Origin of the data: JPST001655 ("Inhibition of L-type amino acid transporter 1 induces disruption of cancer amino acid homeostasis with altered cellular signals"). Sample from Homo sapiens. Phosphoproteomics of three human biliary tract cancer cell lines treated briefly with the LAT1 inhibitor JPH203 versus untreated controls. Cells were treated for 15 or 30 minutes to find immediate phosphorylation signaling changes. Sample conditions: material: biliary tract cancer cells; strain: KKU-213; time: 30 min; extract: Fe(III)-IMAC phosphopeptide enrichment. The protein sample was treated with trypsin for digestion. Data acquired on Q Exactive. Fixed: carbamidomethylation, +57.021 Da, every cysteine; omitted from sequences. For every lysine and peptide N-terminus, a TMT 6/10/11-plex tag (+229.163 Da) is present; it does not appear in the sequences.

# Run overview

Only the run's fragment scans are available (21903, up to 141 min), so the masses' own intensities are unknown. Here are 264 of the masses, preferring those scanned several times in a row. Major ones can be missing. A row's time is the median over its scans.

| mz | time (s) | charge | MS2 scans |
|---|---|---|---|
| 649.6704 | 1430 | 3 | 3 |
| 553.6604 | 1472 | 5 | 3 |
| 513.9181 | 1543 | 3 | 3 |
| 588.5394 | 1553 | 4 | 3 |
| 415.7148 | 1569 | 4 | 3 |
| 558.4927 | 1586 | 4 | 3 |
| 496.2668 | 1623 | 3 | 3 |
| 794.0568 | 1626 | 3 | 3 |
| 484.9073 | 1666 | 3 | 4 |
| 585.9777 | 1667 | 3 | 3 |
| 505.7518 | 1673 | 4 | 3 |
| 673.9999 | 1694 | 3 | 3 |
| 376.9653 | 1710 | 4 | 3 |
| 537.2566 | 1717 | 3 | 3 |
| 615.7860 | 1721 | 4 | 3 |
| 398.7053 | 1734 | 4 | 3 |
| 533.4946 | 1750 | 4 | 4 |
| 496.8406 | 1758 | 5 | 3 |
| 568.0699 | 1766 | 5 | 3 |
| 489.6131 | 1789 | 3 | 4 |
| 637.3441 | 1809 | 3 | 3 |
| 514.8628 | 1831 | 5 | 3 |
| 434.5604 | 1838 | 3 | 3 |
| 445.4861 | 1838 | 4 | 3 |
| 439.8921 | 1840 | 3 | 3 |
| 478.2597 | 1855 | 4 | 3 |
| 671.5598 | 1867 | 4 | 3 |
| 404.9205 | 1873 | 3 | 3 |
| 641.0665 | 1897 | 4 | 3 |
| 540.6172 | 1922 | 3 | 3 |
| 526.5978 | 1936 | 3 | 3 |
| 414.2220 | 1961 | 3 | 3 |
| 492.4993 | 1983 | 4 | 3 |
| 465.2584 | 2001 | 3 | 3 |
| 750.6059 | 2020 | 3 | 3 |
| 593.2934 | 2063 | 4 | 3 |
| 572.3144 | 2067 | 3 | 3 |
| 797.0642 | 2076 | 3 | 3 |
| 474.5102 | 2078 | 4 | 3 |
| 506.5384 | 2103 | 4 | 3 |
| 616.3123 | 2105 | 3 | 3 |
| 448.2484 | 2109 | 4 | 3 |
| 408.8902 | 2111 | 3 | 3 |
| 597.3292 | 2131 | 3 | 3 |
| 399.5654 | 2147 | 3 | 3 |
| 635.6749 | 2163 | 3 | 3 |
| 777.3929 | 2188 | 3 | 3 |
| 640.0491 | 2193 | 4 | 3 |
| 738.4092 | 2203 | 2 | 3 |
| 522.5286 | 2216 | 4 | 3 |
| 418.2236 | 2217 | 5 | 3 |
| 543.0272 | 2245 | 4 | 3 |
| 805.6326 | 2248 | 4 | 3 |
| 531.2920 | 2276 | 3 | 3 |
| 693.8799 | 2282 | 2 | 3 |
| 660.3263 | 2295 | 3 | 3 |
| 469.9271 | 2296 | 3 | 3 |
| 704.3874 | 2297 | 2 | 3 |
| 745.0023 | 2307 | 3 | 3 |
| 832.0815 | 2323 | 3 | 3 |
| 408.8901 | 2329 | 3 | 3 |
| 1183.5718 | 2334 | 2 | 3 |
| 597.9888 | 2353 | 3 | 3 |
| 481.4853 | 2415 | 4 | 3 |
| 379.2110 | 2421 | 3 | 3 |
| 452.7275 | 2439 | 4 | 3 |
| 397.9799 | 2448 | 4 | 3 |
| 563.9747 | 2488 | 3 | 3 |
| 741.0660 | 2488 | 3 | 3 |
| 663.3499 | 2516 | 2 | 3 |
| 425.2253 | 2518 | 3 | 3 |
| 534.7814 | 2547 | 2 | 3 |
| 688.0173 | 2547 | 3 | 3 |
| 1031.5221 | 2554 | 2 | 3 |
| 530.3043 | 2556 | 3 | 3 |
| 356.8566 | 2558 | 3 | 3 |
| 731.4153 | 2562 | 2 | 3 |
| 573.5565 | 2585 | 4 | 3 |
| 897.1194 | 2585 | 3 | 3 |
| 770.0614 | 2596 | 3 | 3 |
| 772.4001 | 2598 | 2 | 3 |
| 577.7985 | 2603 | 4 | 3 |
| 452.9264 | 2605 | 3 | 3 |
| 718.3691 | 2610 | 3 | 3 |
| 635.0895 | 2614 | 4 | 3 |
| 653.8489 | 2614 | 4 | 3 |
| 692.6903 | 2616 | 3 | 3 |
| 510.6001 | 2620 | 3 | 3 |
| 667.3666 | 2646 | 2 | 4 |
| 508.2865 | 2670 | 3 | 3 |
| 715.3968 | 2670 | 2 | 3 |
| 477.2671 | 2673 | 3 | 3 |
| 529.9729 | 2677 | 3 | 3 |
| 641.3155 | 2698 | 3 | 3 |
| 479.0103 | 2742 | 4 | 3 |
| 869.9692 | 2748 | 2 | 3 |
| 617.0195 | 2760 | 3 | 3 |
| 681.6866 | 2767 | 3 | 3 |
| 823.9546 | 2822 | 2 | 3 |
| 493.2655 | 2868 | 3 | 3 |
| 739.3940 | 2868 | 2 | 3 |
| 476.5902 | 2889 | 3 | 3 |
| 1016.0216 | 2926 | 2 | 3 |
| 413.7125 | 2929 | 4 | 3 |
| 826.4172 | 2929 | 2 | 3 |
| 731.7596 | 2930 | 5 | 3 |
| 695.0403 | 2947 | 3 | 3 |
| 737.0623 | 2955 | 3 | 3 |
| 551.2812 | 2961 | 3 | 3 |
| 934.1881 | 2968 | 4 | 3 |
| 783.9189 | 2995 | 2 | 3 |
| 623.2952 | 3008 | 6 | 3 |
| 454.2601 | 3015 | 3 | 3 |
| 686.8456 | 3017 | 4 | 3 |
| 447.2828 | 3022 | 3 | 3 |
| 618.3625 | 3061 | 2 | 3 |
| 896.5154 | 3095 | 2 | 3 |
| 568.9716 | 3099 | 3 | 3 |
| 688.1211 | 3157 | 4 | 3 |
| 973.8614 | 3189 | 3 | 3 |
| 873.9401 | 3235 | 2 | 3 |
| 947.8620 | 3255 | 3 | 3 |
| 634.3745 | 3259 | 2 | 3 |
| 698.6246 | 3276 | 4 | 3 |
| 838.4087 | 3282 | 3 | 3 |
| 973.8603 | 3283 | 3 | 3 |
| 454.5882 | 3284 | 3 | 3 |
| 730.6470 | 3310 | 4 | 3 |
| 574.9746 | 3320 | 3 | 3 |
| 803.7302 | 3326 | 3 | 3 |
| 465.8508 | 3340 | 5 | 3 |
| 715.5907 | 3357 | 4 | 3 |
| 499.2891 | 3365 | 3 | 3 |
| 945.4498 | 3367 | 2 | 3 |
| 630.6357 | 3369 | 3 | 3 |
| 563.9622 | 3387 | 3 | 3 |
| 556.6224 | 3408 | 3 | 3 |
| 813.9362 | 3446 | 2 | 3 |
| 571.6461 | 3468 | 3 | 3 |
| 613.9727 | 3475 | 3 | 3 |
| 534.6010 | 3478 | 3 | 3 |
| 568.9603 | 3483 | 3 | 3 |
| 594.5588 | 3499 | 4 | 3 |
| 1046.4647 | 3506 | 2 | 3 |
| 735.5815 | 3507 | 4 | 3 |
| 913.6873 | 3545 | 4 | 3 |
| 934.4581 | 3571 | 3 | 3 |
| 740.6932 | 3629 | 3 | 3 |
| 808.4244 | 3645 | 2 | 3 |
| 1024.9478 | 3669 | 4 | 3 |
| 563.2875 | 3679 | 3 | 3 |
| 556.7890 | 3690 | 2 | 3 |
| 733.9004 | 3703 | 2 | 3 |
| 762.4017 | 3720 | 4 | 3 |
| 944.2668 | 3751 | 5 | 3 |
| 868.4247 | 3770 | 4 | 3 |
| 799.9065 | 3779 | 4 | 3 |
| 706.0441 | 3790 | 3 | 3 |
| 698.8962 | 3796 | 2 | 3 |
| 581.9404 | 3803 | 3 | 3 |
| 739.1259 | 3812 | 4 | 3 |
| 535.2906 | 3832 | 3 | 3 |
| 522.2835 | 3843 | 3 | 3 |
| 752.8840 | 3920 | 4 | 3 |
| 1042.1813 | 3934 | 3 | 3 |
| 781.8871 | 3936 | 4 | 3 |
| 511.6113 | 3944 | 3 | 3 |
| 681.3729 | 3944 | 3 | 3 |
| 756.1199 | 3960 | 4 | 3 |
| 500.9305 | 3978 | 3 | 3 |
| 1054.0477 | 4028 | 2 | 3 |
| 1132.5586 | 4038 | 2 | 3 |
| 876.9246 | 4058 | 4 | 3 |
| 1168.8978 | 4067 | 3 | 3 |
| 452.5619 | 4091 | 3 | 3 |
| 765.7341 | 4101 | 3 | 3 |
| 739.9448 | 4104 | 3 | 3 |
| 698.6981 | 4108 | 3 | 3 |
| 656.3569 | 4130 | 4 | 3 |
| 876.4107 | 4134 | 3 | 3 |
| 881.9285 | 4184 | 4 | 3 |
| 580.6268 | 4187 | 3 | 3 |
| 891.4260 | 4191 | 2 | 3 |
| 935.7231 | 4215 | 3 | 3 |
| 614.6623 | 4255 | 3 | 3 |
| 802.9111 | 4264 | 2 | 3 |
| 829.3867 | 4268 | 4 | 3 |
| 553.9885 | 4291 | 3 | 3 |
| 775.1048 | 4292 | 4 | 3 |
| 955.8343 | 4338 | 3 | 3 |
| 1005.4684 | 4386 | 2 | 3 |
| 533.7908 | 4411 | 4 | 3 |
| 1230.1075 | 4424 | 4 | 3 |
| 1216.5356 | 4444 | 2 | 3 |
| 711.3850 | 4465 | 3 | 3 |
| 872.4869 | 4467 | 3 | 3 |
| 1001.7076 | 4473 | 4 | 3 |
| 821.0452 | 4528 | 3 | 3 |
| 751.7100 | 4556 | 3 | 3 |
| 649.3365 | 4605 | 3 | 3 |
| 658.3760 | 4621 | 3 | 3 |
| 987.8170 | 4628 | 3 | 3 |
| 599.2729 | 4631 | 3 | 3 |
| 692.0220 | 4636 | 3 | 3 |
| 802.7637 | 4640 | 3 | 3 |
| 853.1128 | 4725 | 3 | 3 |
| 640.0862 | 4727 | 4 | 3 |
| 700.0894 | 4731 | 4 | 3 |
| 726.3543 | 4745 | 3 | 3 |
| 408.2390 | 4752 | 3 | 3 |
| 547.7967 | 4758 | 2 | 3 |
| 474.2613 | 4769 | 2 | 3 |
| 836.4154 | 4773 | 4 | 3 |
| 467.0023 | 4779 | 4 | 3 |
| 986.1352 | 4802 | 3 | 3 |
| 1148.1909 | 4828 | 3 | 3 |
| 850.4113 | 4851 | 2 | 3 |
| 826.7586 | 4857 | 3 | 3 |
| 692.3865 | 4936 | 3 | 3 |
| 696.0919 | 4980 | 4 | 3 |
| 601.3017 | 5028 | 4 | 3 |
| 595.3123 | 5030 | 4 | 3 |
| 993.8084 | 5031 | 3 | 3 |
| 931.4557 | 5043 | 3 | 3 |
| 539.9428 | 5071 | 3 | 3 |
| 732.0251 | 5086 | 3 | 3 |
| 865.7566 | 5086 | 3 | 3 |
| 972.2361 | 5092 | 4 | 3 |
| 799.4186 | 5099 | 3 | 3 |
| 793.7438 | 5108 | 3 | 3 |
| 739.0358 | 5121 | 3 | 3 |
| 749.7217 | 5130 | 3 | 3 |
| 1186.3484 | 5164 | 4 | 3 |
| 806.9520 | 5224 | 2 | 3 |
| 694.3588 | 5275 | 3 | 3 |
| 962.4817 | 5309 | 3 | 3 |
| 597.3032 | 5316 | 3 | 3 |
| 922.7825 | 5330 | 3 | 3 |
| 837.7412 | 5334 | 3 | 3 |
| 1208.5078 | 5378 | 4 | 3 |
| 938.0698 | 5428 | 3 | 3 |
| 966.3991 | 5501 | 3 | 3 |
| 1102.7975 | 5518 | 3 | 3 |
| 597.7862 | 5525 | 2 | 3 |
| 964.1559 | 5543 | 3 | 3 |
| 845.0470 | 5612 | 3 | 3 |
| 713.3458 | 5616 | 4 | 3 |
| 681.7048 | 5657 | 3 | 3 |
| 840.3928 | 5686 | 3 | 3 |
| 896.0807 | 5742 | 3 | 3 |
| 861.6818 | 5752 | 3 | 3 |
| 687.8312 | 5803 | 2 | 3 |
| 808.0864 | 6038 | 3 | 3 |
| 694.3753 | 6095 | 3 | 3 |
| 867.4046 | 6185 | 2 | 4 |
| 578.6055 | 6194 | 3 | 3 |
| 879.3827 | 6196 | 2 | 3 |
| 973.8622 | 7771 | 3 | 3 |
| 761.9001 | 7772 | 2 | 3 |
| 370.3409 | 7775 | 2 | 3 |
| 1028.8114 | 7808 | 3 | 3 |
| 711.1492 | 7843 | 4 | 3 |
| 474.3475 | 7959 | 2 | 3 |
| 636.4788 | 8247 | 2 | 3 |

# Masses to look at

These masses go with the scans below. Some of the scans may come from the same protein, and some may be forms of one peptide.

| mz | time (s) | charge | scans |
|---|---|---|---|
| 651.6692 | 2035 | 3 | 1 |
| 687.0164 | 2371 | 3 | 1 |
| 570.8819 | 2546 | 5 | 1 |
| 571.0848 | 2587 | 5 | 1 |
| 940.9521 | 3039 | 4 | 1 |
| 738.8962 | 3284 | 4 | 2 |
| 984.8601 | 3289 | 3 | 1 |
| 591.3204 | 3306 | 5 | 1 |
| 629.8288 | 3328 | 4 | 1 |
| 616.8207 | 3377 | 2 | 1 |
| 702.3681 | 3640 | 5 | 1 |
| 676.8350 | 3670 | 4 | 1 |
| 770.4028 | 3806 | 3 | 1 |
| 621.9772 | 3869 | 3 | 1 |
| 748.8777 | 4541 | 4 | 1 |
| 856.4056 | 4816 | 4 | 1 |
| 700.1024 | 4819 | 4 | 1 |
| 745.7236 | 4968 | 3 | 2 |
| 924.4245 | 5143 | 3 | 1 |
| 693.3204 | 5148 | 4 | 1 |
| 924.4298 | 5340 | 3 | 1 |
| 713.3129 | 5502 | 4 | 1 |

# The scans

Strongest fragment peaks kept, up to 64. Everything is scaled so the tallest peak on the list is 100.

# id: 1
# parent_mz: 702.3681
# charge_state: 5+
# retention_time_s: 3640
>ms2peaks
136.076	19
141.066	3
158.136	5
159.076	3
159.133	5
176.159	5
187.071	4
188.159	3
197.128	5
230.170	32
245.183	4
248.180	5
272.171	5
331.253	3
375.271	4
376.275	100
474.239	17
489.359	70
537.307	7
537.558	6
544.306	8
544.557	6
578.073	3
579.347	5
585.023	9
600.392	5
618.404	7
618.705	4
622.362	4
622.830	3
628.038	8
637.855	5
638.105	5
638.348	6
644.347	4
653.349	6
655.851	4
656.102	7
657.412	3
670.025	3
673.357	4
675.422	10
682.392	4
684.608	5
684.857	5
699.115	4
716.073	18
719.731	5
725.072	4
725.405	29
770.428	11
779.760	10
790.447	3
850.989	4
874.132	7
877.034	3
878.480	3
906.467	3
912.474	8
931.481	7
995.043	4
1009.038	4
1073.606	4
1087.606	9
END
Possible identities:
1. EDKPKPVRDEYEYVS[Phospho]DDGELK (confidence 65%)
2. EDKPKPVRDEYEY[Phospho]VSDDGELK (confidence 30%)
The doubt is over which residue is modified.
Source protein: Lysine-specific demethylase PHF2 (PHF2, O75151)
Matched peaks, taking the likeliest candidate: y1 at 376.275; y2 at 489.359; whole tag at 230.170; b12+++ at 725.405; imm Y at 136.076; b2 at 474.239; b13+++ at 779.760; y4 at 675.422; b12++ at 1087.606; b9+++ at 585.023; b10+++ at 628.038; y3 at 618.404; internal PV at 197.128; y3-H2O at 600.392; b11+++ at 682.392; y2++ at 245.183; internal GE at 187.071; y5 at 790.447; internal GE-CO at 159.076; b9++ at 877.034; y4-H2O at 657.412

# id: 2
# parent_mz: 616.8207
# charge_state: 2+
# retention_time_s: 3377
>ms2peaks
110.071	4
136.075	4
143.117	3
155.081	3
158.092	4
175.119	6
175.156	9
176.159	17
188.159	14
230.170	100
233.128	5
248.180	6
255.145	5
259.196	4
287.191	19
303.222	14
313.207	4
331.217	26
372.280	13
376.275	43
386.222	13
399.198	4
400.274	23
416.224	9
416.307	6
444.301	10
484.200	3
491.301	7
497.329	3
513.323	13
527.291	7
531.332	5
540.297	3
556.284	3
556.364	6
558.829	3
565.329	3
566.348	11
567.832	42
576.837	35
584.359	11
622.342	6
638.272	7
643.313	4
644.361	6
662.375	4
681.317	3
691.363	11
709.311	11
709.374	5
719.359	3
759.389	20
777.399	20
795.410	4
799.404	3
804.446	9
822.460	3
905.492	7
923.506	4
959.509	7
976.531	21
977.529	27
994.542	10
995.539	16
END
Possible identities: no confident match

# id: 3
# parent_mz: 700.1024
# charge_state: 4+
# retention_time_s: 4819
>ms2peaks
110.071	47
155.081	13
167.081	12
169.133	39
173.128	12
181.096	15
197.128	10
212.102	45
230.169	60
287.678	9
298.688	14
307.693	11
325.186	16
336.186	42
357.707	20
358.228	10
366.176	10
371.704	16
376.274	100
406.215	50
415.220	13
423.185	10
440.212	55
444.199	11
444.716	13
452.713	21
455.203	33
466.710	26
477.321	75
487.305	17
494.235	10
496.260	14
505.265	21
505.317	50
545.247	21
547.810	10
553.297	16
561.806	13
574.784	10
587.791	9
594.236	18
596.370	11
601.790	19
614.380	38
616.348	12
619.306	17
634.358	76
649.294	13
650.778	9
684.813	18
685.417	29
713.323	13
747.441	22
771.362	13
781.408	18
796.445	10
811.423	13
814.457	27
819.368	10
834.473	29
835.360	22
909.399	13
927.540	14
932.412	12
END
Possible identities:
1. SRES[Phospho]AS[Phospho]PTIPNLDLLEAHTK (confidence 80%)
2. S[Phospho]RESAS[Phospho]PTIPNLDLLEAHTK (confidence 5%)
3. anything else (confidence 15%)
The doubt is over which residue is modified.
Source protein: Lysine-specific demethylase PHF2 (PHF2, O75151)
Matched peaks, taking the likeliest candidate: y1 at 376.274; y2 at 477.321; whole tag at 230.169; internal PNLD at 440.212; imm H at 110.071; b4-H3PO4++ at 336.186; y3 at 614.380; b6-H3PO4++ at 455.203; y4 at 685.417; y5 at 814.457; b8-H2O++ at 594.236; internal IPN at 325.186; b5-H3PO4++ at 371.704; internal PNLDL at 553.297; y6 at 927.540; y3-H2O++ at 298.688; b6-H3PO4 at 909.399; y3-H2O at 596.370; y3++ at 307.693; y5-H2O at 796.445; b9-H2O++ at 650.778

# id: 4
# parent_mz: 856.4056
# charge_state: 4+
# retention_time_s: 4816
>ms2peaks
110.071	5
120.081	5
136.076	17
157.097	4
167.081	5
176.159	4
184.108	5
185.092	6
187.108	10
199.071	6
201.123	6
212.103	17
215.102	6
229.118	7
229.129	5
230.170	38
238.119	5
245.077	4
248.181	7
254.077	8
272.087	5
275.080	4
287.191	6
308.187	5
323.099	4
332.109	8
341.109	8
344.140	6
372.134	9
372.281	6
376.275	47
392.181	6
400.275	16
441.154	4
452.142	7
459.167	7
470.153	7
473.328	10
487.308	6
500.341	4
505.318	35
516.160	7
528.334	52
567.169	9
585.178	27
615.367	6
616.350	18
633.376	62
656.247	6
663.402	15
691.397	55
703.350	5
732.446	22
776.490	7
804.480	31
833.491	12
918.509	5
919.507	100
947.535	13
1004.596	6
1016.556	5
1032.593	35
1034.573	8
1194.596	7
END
Possible identities:
1. GIQYIDLSSDSEDVVS[Phospho]PNCSNTVQEK (confidence 50%)
2. GIQYIDLSS[Phospho]DSEDVVSPNCSNTVQEK (confidence 20%)
3. GIQYIDLSSDS[Phospho]EDVVSPNCSNTVQEK (confidence 15%)
4. GIQYIDLS[Phospho]SDSEDVVSPNCSNTVQEK (confidence 10%)
The doubt is over which residue is modified.
Source protein: SWI/SNF-related matrix-associated actin-dependent regulator of chromatin subfamily A containing DEAD/H box 1 (SMARCAD1, Q9H4L7)
Matched peaks, taking the likeliest candidate: b6 at 919.507; y3 at 633.376; b4 at 691.397; b3 at 528.334; y1 at 376.275; whole tag at 230.170; b7 at 1032.593; y2 at 505.318; b5 at 804.480; y4 at 732.446; y3-NH3 at 616.350; imm Y at 136.076; internal PN at 212.103; b2 at 400.275; a4 at 663.402; y6 at 947.535; y5 at 833.491; internal DV-CO at 187.108; internal PNC at 372.134; internal DSE at 332.109; y7 at 1034.573; internal PNCS at 459.167; internal ID at 229.118; a5 at 776.490; y8 at 1194.596; internal LS at 201.123; b1 at 287.191; y2-H2O at 487.308; internal YID at 392.181; a2 at 372.281; a7 at 1004.596; internal DV at 215.102; y3-H2O at 615.367; internal PN-CO at 184.108; y10++ at 703.350; y7-H2O at 1016.556; y3-H2O++ at 308.187; a3 at 500.341; internal NC at 275.080; internal ED at 245.077

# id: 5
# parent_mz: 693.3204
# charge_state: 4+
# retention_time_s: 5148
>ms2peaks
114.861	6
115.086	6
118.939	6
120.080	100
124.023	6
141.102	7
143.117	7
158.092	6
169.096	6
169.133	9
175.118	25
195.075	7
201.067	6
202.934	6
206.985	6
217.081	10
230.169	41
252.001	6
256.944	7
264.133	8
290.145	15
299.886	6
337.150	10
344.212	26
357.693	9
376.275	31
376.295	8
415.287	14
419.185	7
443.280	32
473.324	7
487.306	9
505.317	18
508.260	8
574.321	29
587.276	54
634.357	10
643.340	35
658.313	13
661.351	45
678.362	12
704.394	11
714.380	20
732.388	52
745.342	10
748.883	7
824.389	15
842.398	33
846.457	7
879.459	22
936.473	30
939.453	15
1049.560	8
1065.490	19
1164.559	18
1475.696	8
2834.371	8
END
Possible identities:
1. NVMSAFGLTDDQVS[Phospho]GPPSAPAEDR (confidence 98%)
Source protein: Protein TFG (TFG, Q92734)
Matched peaks: imm F at 120.080; y5 at 587.276; b5 at 732.388; b4 at 661.351; whole tag at 230.169; b4-H2O at 643.340; y8 at 842.398; b2 at 443.280; b7 at 936.473; b3 at 574.321; b1 at 344.212; y1 at 175.118; b6 at 879.459; b5-H2O at 714.380; y11-H3PO4 at 1065.490; y12-H3PO4 at 1164.559; y8-H2O at 824.389; y2 at 290.145; y9 at 939.453; a2 at 415.287; y6 at 658.313; a5 at 704.394; y7 at 745.342; internal TD at 217.081; b8 at 1049.560; internal AP-CO at 141.102; y3 at 419.185; internal AP at 169.096; y1-NH3 at 158.092

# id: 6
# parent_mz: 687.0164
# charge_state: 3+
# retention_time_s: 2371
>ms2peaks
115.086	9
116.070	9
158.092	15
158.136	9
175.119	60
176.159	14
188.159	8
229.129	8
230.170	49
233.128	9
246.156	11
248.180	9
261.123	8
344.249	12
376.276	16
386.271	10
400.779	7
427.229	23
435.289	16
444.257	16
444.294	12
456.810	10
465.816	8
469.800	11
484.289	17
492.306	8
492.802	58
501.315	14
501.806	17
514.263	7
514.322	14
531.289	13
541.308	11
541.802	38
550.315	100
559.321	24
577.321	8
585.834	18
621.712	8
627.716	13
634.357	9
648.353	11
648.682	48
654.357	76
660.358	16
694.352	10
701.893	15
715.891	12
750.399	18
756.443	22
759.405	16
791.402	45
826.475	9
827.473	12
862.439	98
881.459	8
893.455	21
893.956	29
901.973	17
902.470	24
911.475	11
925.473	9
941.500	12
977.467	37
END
Possible identities:
1. RKGS[Phospho]DDAPYSPTAR (confidence 99%)
Source protein: Lysine-specific demethylase PHF2 (PHF2, O75151)
Matched peaks: b6-H3PO4++ at 550.315; y8 at 862.439; p-H3PO4+++ at 654.357; y1 at 175.119; b5-H3PO4++ at 492.802; whole tag at 230.170; y7 at 791.402; y9 at 977.467; y4-NH3 at 427.229; b7-H3PO4++ at 585.834; b10-H3PO4++ at 759.405; b4-H3PO4++ at 435.289; y4 at 444.257; y1-NH3 at 158.092; y5 at 531.289; b9-H3PO4++ at 715.891; y2 at 246.156; b1 at 386.271; y6 at 694.352; internal PY-CO at 233.128; b8-H3PO4++ at 634.357; internal PY at 261.123; y2-NH3 at 229.129; b3++ at 400.779; y5-NH3 at 514.263

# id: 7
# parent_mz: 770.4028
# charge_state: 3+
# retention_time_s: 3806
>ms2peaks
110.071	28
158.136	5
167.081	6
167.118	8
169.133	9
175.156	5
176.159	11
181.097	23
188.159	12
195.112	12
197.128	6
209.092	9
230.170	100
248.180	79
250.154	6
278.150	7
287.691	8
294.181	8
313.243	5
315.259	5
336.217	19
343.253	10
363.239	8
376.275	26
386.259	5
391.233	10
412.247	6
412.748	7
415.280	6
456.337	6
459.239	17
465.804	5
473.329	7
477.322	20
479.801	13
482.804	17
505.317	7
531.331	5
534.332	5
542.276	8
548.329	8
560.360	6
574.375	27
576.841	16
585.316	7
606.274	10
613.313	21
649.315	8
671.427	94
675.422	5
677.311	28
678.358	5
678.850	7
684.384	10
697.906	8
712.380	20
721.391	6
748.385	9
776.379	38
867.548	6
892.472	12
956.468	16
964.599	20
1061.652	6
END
Possible identities:
1. NDM[Oxidation]AVPT[Phospho]PPPPPVPPTK (confidence 99%)
Source protein: Mediator of RNA polymerase II transcription subunit 15 (MED15, Q96RN5)
Matched peaks: whole tag at 230.170; y4 at 671.427; b5 at 776.379; b4 at 677.311; y3 at 574.375; y1 at 376.275; b4-CH4SO at 613.313; y2 at 477.322; b5-CH4SO at 712.380; y7 at 964.599; y4++ at 336.217; b2 at 459.239; y7++ at 482.804; b7-H3PO4 at 956.468; internal PPPV at 391.233; b3 at 606.274; a5 at 748.385; internal PPV at 294.181; b3-CH4SO at 542.276; a4 at 649.315; y3++ at 287.691; y8 at 1061.652; y6 at 867.548; y8++ at 531.331

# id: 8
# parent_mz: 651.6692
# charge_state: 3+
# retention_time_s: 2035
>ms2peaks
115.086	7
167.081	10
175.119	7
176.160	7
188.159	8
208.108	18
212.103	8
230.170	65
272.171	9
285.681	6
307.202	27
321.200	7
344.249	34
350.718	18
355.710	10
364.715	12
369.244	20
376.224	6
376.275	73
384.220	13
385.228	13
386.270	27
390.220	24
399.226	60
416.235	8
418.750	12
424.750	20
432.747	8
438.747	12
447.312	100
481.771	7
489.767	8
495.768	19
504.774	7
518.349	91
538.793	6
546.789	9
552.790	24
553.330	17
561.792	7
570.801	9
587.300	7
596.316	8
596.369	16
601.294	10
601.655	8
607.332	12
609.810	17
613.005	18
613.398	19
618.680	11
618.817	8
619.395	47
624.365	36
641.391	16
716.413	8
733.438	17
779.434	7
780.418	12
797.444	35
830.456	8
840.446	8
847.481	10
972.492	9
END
Possible identities:
1. RPSASS[Phospho]PNNNTAAK (confidence 85%)
2. RPSAS[Phospho]SPNNNTAAK (confidence 15%)
The doubt is over which residue is modified.
Source protein: Lysine-specific demethylase PHF2 (PHF2, O75151)
Matched peaks, taking the likeliest candidate: y2 at 447.312; y3 at 518.349; y1 at 376.275; whole tag at 230.170; b6-H3PO4++ at 399.226; y4 at 619.395; b4-NH3 at 624.365; b6-H3PO4 at 797.444; b1 at 386.270; a4 at 613.398; b3-NH3 at 553.330; y5 at 733.438; b4 at 641.391; b5++ at 364.715; b5-H2O++ at 355.710; y6 at 847.481; y5-NH3 at 716.413; y6-NH3 at 830.456; internal PN at 212.103; b10-H3PO4++ at 618.817; b9-H3PO4++ at 561.792; b8-H3PO4++ at 504.774; b4++ at 321.200; b3++ at 285.681

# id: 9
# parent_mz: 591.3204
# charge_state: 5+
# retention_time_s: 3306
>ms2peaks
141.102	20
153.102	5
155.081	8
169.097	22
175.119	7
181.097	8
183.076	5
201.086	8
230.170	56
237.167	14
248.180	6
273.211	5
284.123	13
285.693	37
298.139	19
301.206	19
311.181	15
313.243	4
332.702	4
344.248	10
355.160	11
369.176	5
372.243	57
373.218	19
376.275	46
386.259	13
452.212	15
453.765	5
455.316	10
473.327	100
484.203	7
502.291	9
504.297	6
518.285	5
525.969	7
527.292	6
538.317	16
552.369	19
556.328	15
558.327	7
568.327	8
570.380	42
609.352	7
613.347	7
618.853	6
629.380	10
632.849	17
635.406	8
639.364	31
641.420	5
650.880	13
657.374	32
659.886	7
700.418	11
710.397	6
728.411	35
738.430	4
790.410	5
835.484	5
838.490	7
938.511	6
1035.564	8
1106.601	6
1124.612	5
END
Possible identities:
1. AAPSTAPAEAT[Phospho]PPKPGEAEAPPK (confidence 99%)
Source protein: BAG family molecular chaperone regulator 3 (BAG3, O95817)
Matched peaks: y2 at 473.327; b2 at 372.243; whole tag at 230.170; y1 at 376.275; y3 at 570.380; y3++ at 285.693; b6 at 728.411; b5 at 657.374; b5-H2O at 639.364; internal AP at 169.097; internal AP-CO at 141.102; b1 at 301.206; internal PAE at 298.139; y3-H2O at 552.369; b4-H2O at 538.317; b4 at 556.328; y2++ at 237.167; internal PGE at 284.123; internal PGEA at 355.160; a6 at 700.418; a5 at 629.380; y2-H2O at 455.316; a2 at 344.248; internal PG at 155.081; internal AE at 201.086; internal PGEAE at 484.203; y12++ at 838.490; y9-H2O at 1106.601; b6-H2O at 710.397; y4 at 641.420; internal PPKPGE at 835.484; internal APAE at 369.176; internal AE-H2O at 183.076; y9 at 1124.612; a1 at 273.211; internal PKPGE at 738.430

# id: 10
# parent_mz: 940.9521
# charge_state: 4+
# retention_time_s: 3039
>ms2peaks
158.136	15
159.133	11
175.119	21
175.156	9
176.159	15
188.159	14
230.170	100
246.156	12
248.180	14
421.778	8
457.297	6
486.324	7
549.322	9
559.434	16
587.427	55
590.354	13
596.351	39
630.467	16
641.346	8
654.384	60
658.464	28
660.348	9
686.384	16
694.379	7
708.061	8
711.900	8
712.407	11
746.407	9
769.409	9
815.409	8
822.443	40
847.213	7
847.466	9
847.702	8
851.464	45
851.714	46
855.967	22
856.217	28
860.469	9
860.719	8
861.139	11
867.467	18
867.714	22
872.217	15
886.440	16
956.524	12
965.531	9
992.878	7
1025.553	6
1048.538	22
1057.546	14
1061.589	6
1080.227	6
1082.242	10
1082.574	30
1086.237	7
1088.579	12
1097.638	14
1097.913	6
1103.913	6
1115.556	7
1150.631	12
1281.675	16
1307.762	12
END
Possible identities:
1. KAPSAS[Phospho]DSDS[Phospho]KADS[Phospho]DGAKPEPVAM[Oxidation]AR (confidence 30%)
2. KAPSAS[Phospho]DS[Phospho]DS[Phospho]KADSDGAKPEPVAM[Oxidation]AR (confidence 25%)
3. KAPSAS[Phospho]DS[Phospho]DSKADS[Phospho]DGAKPEPVAM[Oxidation]AR (confidence 25%)
4. anything else (confidence 20%)
The doubt is over which residue is modified.
Source protein: Hepatoma-derived growth factor-related protein 2 (HDGFL2, Q7Z4V5), if the peptide is right
Matched peaks, taking the likeliest candidate: whole tag at 230.170; y11-CH4SO++ at 654.384; b1 at 587.427; y8-CH4SO at 822.443; y6-CH4SO at 596.351; b2 at 658.464; y1 at 175.119; y11++ at 686.384; y8 at 886.440; a1 at 559.434; a2 at 630.467; b7-H3PO4 at 1097.638; y11-CH4SO at 1307.762; y2 at 246.156; y6 at 660.348; b7-H3PO4++ at 549.322; b4++ at 421.778; internal GAK at 486.324; b5++ at 457.297

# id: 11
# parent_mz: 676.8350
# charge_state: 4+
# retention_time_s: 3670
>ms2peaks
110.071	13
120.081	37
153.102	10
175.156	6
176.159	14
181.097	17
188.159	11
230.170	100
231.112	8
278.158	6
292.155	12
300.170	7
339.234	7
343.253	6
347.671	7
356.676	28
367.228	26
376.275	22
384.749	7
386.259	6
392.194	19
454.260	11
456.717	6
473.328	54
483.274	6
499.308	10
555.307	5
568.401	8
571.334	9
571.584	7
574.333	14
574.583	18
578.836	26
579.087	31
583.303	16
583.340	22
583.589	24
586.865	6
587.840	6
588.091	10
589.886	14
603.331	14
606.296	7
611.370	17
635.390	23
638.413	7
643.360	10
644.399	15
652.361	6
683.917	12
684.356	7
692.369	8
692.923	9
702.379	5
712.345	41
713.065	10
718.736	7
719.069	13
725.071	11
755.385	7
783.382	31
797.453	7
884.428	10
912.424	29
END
Possible identities:
1. HSEEAEFT[Phospho]PPLKCS[Phospho]PK (confidence 99%)
Source protein: DNA-directed RNA polymerase I subunit RPA43 (POLR1F, Q3B726)
Matched peaks: whole tag at 230.170; y2 at 473.328; b4 at 712.345; imm F at 120.081; b5 at 783.382; b6 at 912.424; b4++ at 356.676; b1 at 367.228; y7-H3PO4++ at 635.390; y1 at 376.275; b5++ at 392.194; b3 at 583.303; imm H at 110.071; b3++ at 292.155; y8-H3PO4++ at 683.917; b2 at 454.260; a6 at 884.428; internal PLK at 568.401; a1 at 339.234; b4-H2O++ at 347.671; a5 at 755.385; y6-H3PO4++ at 586.865; b6++ at 456.717; y4-H3PO4 at 702.379; a3 at 555.307

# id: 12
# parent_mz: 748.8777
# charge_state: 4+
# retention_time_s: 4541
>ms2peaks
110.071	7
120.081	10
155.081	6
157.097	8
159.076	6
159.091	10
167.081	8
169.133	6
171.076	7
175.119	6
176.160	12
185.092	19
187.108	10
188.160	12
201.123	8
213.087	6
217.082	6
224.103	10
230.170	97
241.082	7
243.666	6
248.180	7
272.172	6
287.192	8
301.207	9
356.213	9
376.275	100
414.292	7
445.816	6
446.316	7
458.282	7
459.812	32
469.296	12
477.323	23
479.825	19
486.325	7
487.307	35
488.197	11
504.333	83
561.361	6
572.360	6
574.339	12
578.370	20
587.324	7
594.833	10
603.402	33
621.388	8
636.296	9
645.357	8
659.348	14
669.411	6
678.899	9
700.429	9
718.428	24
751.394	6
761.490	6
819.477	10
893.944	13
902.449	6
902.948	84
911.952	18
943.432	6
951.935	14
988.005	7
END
Possible identities:
1. GSLSLS[Phospho]FEREPSTSDLGTTDVQK (confidence 60%)
2. GS[Phospho]LSLSFEREPSTSDLGTTDVQK (confidence 35%)
The doubt is over which residue is modified.
Source protein: Receptor-interacting serine/threonine-protein kinase 4 (RIPK4, P57078)
Matched peaks, taking the likeliest candidate: y1 at 376.275; whole tag at 230.170; b15-H3PO4++ at 902.948; y2 at 504.333; b3 at 487.307; y3 at 603.402; y4 at 718.428; internal PS at 185.092; b10-H3PO4++ at 659.348; b15++ at 951.935; b4 at 574.339; b3-H2O at 469.296; internal PSTSD at 488.197; imm F at 120.081; y5 at 819.477; b9-H3PO4++ at 594.833; b2-H2O at 356.213; internal PS-H2O at 167.081; internal PS-CO at 157.097; internal SL at 201.123; b1 at 287.192; y2-H2O at 486.325; b17-H3PO4++ at 988.005; b12-H3PO4++ at 751.394; internal GT at 159.076; b5-H2O at 669.411; internal TD at 217.082; b15-NH3++ at 943.432

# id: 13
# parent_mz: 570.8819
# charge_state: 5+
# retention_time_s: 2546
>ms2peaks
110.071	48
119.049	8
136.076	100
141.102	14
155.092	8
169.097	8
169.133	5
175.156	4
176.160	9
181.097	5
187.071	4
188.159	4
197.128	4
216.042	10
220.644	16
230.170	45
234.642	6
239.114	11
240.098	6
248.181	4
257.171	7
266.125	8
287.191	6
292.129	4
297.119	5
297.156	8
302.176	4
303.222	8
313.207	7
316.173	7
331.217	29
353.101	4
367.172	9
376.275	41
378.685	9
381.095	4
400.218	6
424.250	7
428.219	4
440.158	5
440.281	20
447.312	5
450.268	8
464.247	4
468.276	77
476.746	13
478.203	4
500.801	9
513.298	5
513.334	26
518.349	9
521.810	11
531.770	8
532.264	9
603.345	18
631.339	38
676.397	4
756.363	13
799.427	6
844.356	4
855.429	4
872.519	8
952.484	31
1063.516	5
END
Possible identities:
1. THYPAQQGEYQTHQPVY[Phospho]HK (confidence 99%)
Source protein: BAG family molecular chaperone regulator 3 (BAG3, O95817)
Matched peaks: imm Y at 136.076; b2 at 468.276; imm H at 110.071; whole tag at 230.170; y1 at 376.275; b3 at 631.339; y5 at 952.484; b1 at 331.217; y2 at 513.334; a2 at 440.281; a3 at 603.345; internal PA-CO at 141.102; y5++ at 476.746; y3 at 756.363; internal TH at 239.114; imm Y(ph) at 216.042; y6-NH3++ at 532.264; internal QTH at 367.172; y3++ at 378.685; internal HQ at 266.125; a1 at 303.222; b2-H2O at 450.268; internal PA at 169.097; internal PAQ at 297.156; b3++ at 316.173; y2++ at 257.171; b2++ at 234.642; b5++ at 400.218; b5 at 799.427; internal PVY[Phospho] at 440.158; internal PV-CO at 169.133; y6-NH3 at 1063.516; y4 at 855.429; b6++ at 464.247; y4++ at 428.219; internal Y[Phospho]H at 381.095; internal PV at 197.128; internal Y[Phospho]H-CO at 353.101; internal YQ at 292.129; internal GE at 187.071

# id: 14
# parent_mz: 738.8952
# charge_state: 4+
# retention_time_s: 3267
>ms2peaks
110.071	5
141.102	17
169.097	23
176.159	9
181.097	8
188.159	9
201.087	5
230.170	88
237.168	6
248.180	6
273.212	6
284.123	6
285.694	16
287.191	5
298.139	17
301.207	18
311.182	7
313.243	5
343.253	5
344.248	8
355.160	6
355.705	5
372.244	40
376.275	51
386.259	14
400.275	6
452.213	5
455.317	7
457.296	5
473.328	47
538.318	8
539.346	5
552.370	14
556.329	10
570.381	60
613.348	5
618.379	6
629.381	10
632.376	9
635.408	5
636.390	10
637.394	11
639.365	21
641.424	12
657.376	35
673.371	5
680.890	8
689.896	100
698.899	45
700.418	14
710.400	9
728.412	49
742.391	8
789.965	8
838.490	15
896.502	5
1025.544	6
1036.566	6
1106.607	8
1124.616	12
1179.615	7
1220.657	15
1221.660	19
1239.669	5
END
Same neutral mass as scan 9, at another charge. The peaks in common include scan 9's y1, y2, y2++, y3, y3++, y4, y9 and y12++.
Possible identities:
1. AAPSTAPAEAT[Phospho]PPKPGEAEAPPK (confidence 99%)
Source protein: BAG family molecular chaperone regulator 3 (BAG3, O95817)
Matched peaks: whole tag at 230.170; y3 at 570.381; y1 at 376.275; b6 at 728.412; y2 at 473.328; b2 at 372.244; b5 at 657.376; internal AP at 169.097; b5-H2O at 639.365; b1 at 301.207; internal PAE at 298.139; internal AP-CO at 141.102; y3++ at 285.694; y12++ at 838.490; y3-H2O at 552.370; a6 at 700.418; y9 at 1124.616; y4 at 641.424; a5 at 629.381; b4 at 556.329; b6-H2O at 710.400; y17+++ at 742.391; y9-H2O at 1106.607; b4-H2O at 538.318; y11++ at 789.965; a2 at 344.248; y2-H2O at 455.317; b11-H3PO4 at 1179.615; y2++ at 237.168; internal PGE at 284.123; b9 at 1025.544; a1 at 273.212; internal PGEA at 355.160; b8 at 896.502; internal AE at 201.087

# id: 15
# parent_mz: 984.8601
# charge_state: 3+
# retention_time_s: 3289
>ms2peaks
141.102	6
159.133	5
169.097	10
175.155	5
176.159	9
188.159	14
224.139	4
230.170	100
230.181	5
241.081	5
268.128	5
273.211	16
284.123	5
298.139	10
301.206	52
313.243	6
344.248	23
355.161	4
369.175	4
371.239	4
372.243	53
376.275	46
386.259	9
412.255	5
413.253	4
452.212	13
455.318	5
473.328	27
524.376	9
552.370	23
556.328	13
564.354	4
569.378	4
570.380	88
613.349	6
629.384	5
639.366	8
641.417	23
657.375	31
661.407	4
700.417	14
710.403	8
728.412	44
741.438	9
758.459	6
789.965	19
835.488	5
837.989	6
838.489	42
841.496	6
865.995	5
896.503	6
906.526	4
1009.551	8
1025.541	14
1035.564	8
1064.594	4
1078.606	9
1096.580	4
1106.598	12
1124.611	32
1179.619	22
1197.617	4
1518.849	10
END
Same neutral mass as scan 14, at another charge and at about the same time. Shared peaks include that scan's b9, y1, y2, y3, y4, y9, y11++ and y12++.
Possible identities:
1. AAPSTAPAEAT[Phospho]PPKPGEAEAPPK (confidence 99%)
Source protein: BAG family molecular chaperone regulator 3 (BAG3, O95817)
Matched peaks: whole tag at 230.170; y3 at 570.380; b2 at 372.243; b1 at 301.206; y1 at 376.275; b6 at 728.412; y12++ at 838.489; y9 at 1124.611; b5 at 657.375; y2 at 473.328; a2 at 344.248; y3-H2O at 552.370; y4 at 641.417; b11-H3PO4 at 1179.619; y11++ at 789.965; a1 at 273.211; b9 at 1025.541; a6 at 700.417; b4 at 556.328; y9-H2O at 1106.598; internal PAE at 298.139; internal AP at 169.097; y10++ at 741.438; y8-H2O at 1009.551; b6-H2O at 710.403; b5-H2O at 639.366; b8 at 896.503; y6 at 841.496; internal AP-CO at 141.102; b14-H3PO4++ at 865.995; internal PGE at 284.123; a5 at 629.384; y2-H2O at 455.318; internal PPKPGE at 835.488; internal APAE at 369.175; b10 at 1096.580; internal PGEA at 355.161

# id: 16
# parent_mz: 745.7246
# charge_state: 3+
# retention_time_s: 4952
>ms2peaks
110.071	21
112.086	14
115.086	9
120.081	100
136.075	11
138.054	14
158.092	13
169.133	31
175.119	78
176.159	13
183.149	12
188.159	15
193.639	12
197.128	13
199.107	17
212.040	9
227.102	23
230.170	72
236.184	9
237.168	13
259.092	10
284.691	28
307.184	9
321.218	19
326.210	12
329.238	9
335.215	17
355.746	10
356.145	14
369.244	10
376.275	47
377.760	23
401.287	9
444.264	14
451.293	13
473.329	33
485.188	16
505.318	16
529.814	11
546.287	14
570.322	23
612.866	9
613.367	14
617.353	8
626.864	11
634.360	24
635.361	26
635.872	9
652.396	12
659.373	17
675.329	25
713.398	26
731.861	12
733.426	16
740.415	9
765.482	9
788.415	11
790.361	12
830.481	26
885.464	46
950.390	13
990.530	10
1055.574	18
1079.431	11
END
Possible identities:
1. AS[Phospho]SRLENLGIPEEELLR (confidence 60%)
2. ASS[Phospho]RLENLGIPEEELLR (confidence 40%)
The doubt is over which residue is modified.
Source protein: Protein Dr1 (DR1, Q01658)
Matched peaks, taking the likeliest candidate: y1 at 175.119; whole tag at 230.170; y7 at 885.464; b9-H3PO4++ at 570.322; y9 at 1055.574; y5 at 659.373; internal PEEE at 485.188; imm R-NH3 at 112.086; internal PEE at 356.145; b4-H3PO4 at 613.367; y1-NH3 at 158.092; y6 at 788.415; b10-H3PO4++ at 626.864; y3 at 401.287; b4-H3PO4++ at 307.184

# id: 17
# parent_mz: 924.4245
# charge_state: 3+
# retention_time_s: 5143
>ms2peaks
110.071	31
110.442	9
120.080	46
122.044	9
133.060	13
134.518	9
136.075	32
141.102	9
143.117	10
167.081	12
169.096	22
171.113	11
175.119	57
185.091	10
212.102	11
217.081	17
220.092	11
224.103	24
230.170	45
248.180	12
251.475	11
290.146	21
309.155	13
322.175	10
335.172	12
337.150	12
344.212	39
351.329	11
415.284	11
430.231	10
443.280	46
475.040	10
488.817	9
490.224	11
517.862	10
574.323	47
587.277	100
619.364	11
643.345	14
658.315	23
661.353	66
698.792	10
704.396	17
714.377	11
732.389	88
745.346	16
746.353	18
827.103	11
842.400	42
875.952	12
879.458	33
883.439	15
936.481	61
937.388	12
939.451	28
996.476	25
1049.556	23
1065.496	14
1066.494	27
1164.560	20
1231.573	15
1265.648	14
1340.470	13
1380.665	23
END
Possible identities:
1. NVMSAFGLTDDQVS[Phospho]GPPSAPAEDR as its M+1 isotope (confidence 98%)
Source protein: Protein TFG (TFG, Q92734)
Matched peaks: y5 at 587.277; b5 at 732.389; b4 at 661.353; b7 at 936.481; y1 at 175.119; b3 at 574.323; b2 at 443.280; imm F at 120.080; whole tag at 230.170; y8 at 842.400; b1 at 344.212; b6 at 879.458; y9 at 939.451; y11-H3PO4 M+1 at 1066.494; y10 at 996.476; b8 at 1049.556; y6 at 658.315; b11 at 1380.665; internal AP at 169.096; y2 at 290.146; y12-H3PO4 at 1164.560; y7 M+1 at 746.353; internal TD at 217.081; a5 at 704.396; y7 at 745.346; b10 at 1265.648; b4-H2O at 643.345; y11-H3PO4 at 1065.496; internal PS-H2O at 167.081; b5-H2O at 714.377; a2 at 415.284; y4 at 490.224; internal GL at 171.113; internal GL-CO at 143.117; internal PS at 185.091; internal AP-CO at 141.102

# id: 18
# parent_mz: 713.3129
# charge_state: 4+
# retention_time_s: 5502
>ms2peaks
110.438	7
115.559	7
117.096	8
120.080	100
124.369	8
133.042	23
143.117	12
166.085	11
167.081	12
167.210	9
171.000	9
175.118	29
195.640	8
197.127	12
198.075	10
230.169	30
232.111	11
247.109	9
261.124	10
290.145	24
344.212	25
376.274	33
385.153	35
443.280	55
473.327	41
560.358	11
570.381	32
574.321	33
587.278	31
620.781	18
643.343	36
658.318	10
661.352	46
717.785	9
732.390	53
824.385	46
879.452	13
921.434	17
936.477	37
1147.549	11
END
Compared with scan 5, this peptide measures about 79.97 Da heavier. The peaks in common include that scan's b4, b5, b6, b7, y1, y2, y5 and y6.
Possible identities:
1. NVMSAFGLTDDQVS[Phospho]GPPS[Phospho]APAEDR (confidence 85%)
2. NVMSAFGLT[Phospho]DDQVSGPPS[Phospho]APAEDR (confidence 15%)
The doubt is over which residue is modified.
Source protein: Protein TFG (TFG, Q92734)
Matched peaks, taking the likeliest candidate: imm F at 120.080; b2 at 443.280; b5 at 732.390; y8-H3PO4 at 824.385; b4 at 661.352; b7 at 936.477; b4-H2O at 643.343; b3 at 574.321; y5 at 587.278; whole tag at 230.169; y1 at 175.118; b1 at 344.212; y2 at 290.145; y9-H3PO4 at 921.434; b6 at 879.452; y6 at 658.318

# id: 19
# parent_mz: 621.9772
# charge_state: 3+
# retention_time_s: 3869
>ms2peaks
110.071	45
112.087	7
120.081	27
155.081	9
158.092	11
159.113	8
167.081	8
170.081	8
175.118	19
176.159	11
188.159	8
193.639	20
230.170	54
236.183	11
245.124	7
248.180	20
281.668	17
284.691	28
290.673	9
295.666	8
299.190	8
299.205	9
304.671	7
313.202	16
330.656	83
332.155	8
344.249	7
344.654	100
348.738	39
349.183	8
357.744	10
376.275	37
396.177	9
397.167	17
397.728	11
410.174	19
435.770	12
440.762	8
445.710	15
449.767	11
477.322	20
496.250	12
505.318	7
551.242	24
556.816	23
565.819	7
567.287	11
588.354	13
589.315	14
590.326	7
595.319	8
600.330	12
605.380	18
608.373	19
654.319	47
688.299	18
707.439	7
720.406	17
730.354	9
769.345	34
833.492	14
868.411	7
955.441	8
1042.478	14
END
Possible identities:
1. RLS[Phospho]GVSSVDSAFSSR (confidence 99%)
Source protein: Receptor-interacting serine/threonine-protein kinase 4 (RIPK4, P57078)
Matched peaks: whole tag at 230.170; y6 at 654.319; y7 at 769.345; b3-H3PO4++ at 284.691; imm F at 120.081; b9-H3PO4++ at 556.816; b1++ at 193.639; y1 at 175.118; b4-H3PO4++ at 313.202; y10 at 1042.478; p-H3PO4+++ at 589.315; y4 at 496.250; b10-H3PO4++ at 600.330; y1-NH3 at 158.092; b7-H3PO4++ at 449.767; y5 at 567.287; y3 at 349.183; y9 at 955.441; y3-NH3 at 332.155; y2-NH3 at 245.124; imm R-NH3 at 112.087; y8 at 868.411

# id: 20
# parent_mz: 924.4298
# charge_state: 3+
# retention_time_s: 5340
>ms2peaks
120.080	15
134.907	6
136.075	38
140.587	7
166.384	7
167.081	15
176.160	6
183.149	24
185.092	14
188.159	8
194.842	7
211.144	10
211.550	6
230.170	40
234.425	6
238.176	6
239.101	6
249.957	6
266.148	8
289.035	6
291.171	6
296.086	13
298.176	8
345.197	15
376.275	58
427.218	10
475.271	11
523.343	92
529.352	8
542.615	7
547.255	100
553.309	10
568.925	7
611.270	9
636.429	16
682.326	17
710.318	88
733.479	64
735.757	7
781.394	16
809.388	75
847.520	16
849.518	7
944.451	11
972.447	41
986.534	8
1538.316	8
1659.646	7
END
Possible identities:
1. DSDYVYPS[Phospho]LESDEDNPIFK (confidence 65%)
2. DSDYVYPSLES[Phospho]DEDNPIFK (confidence 35%)
The doubt is over which residue is modified.
Source protein: Lysine-specific demethylase PHF2 (PHF2, O75151)
Matched peaks, taking the likeliest candidate: b3 at 547.255; y2 at 523.343; b4 at 710.318; b5 at 809.388; y4 at 733.479; y1 at 376.275; b6 at 972.447; whole tag at 230.170; imm Y at 136.075; internal PI-CO at 183.149; a4 at 682.326; a5 at 781.394; y3 at 636.429; y5 at 847.520; imm F at 120.080; b1 at 345.197; a6 at 944.451; internal PI at 211.144

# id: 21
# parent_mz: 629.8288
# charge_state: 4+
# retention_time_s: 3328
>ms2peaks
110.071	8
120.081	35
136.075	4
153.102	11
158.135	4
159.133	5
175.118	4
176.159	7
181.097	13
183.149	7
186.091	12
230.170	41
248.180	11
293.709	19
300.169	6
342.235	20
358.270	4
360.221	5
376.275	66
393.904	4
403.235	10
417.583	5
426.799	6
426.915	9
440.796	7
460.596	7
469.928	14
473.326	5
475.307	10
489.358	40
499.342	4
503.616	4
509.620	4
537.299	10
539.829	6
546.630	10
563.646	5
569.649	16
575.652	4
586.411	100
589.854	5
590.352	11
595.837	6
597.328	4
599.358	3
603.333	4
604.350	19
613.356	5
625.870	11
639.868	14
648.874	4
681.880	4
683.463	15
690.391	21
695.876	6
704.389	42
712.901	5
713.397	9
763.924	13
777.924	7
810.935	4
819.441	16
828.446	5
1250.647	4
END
Possible identities:
1. RKHS[Phospho]EEAEFT[Phospho]PPLK (confidence 99%)
Source protein: DNA-directed RNA polymerase I subunit RPA43 (POLR1F, Q3B726)
Matched peaks: y3 at 586.411; y1 at 376.275; b8-H3PO4++ at 704.389; whole tag at 230.170; y2 at 489.358; imm F at 120.081; y4++ at 342.235; b6-H3PO4++ at 604.350; y3++ at 293.709; y4 at 683.463; b7-H3PO4++ at 639.868; b4-H3PO4++ at 475.307; imm H at 110.071; b3++ at 440.796; b9-H3PO4++ at 777.924; b5-H3PO4++ at 539.829

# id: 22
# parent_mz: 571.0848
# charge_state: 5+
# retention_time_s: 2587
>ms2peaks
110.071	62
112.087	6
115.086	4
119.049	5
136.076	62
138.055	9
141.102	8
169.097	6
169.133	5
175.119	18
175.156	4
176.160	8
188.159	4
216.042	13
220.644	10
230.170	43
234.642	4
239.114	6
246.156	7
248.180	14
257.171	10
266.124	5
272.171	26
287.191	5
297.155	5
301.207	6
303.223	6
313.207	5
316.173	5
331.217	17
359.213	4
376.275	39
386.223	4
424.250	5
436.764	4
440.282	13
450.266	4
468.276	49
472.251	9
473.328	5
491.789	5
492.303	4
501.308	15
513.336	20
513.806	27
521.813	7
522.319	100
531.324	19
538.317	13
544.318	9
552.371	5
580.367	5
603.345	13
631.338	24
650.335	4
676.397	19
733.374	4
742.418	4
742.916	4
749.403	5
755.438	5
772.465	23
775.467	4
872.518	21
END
Possible identities:
1. THYPAQQGEY[Phospho]QTHQPVYHK as its M+1 isotope (confidence 55%)
2. THYPAQQGEYQT[Phospho]HQPVYHK as its M+1 isotope (confidence 30%)
3. anything else (confidence 15%)
The doubt is over which residue is modified.
Source protein: BAG family molecular chaperone regulator 3 (BAG3, O95817)
Matched peaks, taking the likeliest candidate: imm H at 110.071; imm Y at 136.076; b2 at 468.276; whole tag at 230.170; y1 at 376.275; b3 at 631.338; y5 at 872.518; y2 at 513.336; y3 at 676.397; b1 at 331.217; imm Y(ph) at 216.042; a2 at 440.282; a3 at 603.345; y2++ at 257.171; internal PA-CO at 141.102; internal TH at 239.114; a1 at 303.223; internal PA at 169.097; internal HQ at 266.124; internal PAQ at 297.155; b3++ at 316.173; b2-H2O at 450.266; y5++ at 436.764; b2++ at 234.642; y4 at 775.467

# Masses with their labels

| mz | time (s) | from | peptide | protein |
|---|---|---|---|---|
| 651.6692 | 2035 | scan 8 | RPSASS[Phospho]PNNNTAAK (site uncertain) | PHF2 |
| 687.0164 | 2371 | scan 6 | RKGS[Phospho]DDAPYSPTAR | PHF2 |
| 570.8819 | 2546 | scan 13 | THYPAQQGEYQTHQPVY[Phospho]HK | BAG3 |
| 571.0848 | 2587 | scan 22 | THYPAQQGEY[Phospho]QTHQPVYHK as its M+1 isotope (site uncertain) | BAG3 |
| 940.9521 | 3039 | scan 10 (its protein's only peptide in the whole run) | KAPSAS[Phospho]DSDS[Phospho]KADS[Phospho]DGAKPEPVAM[Oxidation]AR (only a guess) | HDGFL2, if the peptide is right (rests on one peptide) |
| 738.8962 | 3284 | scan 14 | AAPSTAPAEAT[Phospho]PPKPGEAEAPPK | BAG3 |
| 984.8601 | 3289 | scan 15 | AAPSTAPAEAT[Phospho]PPKPGEAEAPPK | BAG3 |
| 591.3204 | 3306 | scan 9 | AAPSTAPAEAT[Phospho]PPKPGEAEAPPK | BAG3 |
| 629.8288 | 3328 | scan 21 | RKHS[Phospho]EEAEFT[Phospho]PPLK | POLR1F |
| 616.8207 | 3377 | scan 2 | unassigned | - |
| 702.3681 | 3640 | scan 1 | EDKPKPVRDEYEYVS[Phospho]DDGELK (site uncertain) | PHF2 |
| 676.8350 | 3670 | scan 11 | HSEEAEFT[Phospho]PPLKCS[Phospho]PK | POLR1F |
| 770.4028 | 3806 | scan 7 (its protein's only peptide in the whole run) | NDM[Oxidation]AVPT[Phospho]PPPPPVPPTK | MED15 (rests on one peptide) |
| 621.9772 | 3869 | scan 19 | RLS[Phospho]GVSSVDSAFSSR | RIPK4 |
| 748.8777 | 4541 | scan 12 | GSLSLS[Phospho]FEREPSTSDLGTTDVQK (site uncertain) | RIPK4 |
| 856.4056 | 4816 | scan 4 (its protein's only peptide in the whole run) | GIQYIDLSSDSEDVVS[Phospho]PNCSNTVQEK (site uncertain) | SMARCAD1 (rests on one peptide) |
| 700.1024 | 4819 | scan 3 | SRES[Phospho]AS[Phospho]PTIPNLDLLEAHTK (site uncertain) | PHF2 |
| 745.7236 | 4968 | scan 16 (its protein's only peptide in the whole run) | AS[Phospho]SRLENLGIPEEELLR (site uncertain) | DR1 (rests on one peptide) |
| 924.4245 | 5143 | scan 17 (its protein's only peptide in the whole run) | NVMSAFGLTDDQVS[Phospho]GPPSAPAEDR as its M+1 isotope | TFG (rests on one peptide) |
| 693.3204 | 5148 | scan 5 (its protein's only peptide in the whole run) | NVMSAFGLTDDQVS[Phospho]GPPSAPAEDR | TFG (rests on one peptide) |
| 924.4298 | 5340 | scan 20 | DSDYVYPS[Phospho]LESDEDNPIFK (site uncertain) | PHF2 |
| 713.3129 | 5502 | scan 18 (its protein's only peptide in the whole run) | NVMSAFGLTDDQVS[Phospho]GPPS[Phospho]APAEDR (site uncertain) | TFG (rests on one peptide) |

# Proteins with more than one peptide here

- Scans 1, 3, 6, 8 and 20: 5 peptides of Lysine-specific demethylase PHF2 (PHF2, O75151). These scans cover residues 534-553, 667-687, 872-890, 896-909 and 1054-1067 of its 1096 residues.
- Scans 9, 13, 14, 15 and 22: 2 peptides of BAG family molecular chaperone regulator 3 (BAG3, O95817). These scans cover residues 231-249 and 396-418 of its 575 residues.
- Scans 11 and 21: 2 peptides of DNA-directed RNA polymerase I subunit RPA43 (POLR1F, Q3B726). These scans cover residues 313-330 of its 338 residues.
- Scans 12 and 19: 2 peptides of Receptor-interacting serine/threonine-protein kinase 4 (RIPK4, P57078). These scans cover residues 418-455 of its 832 residues.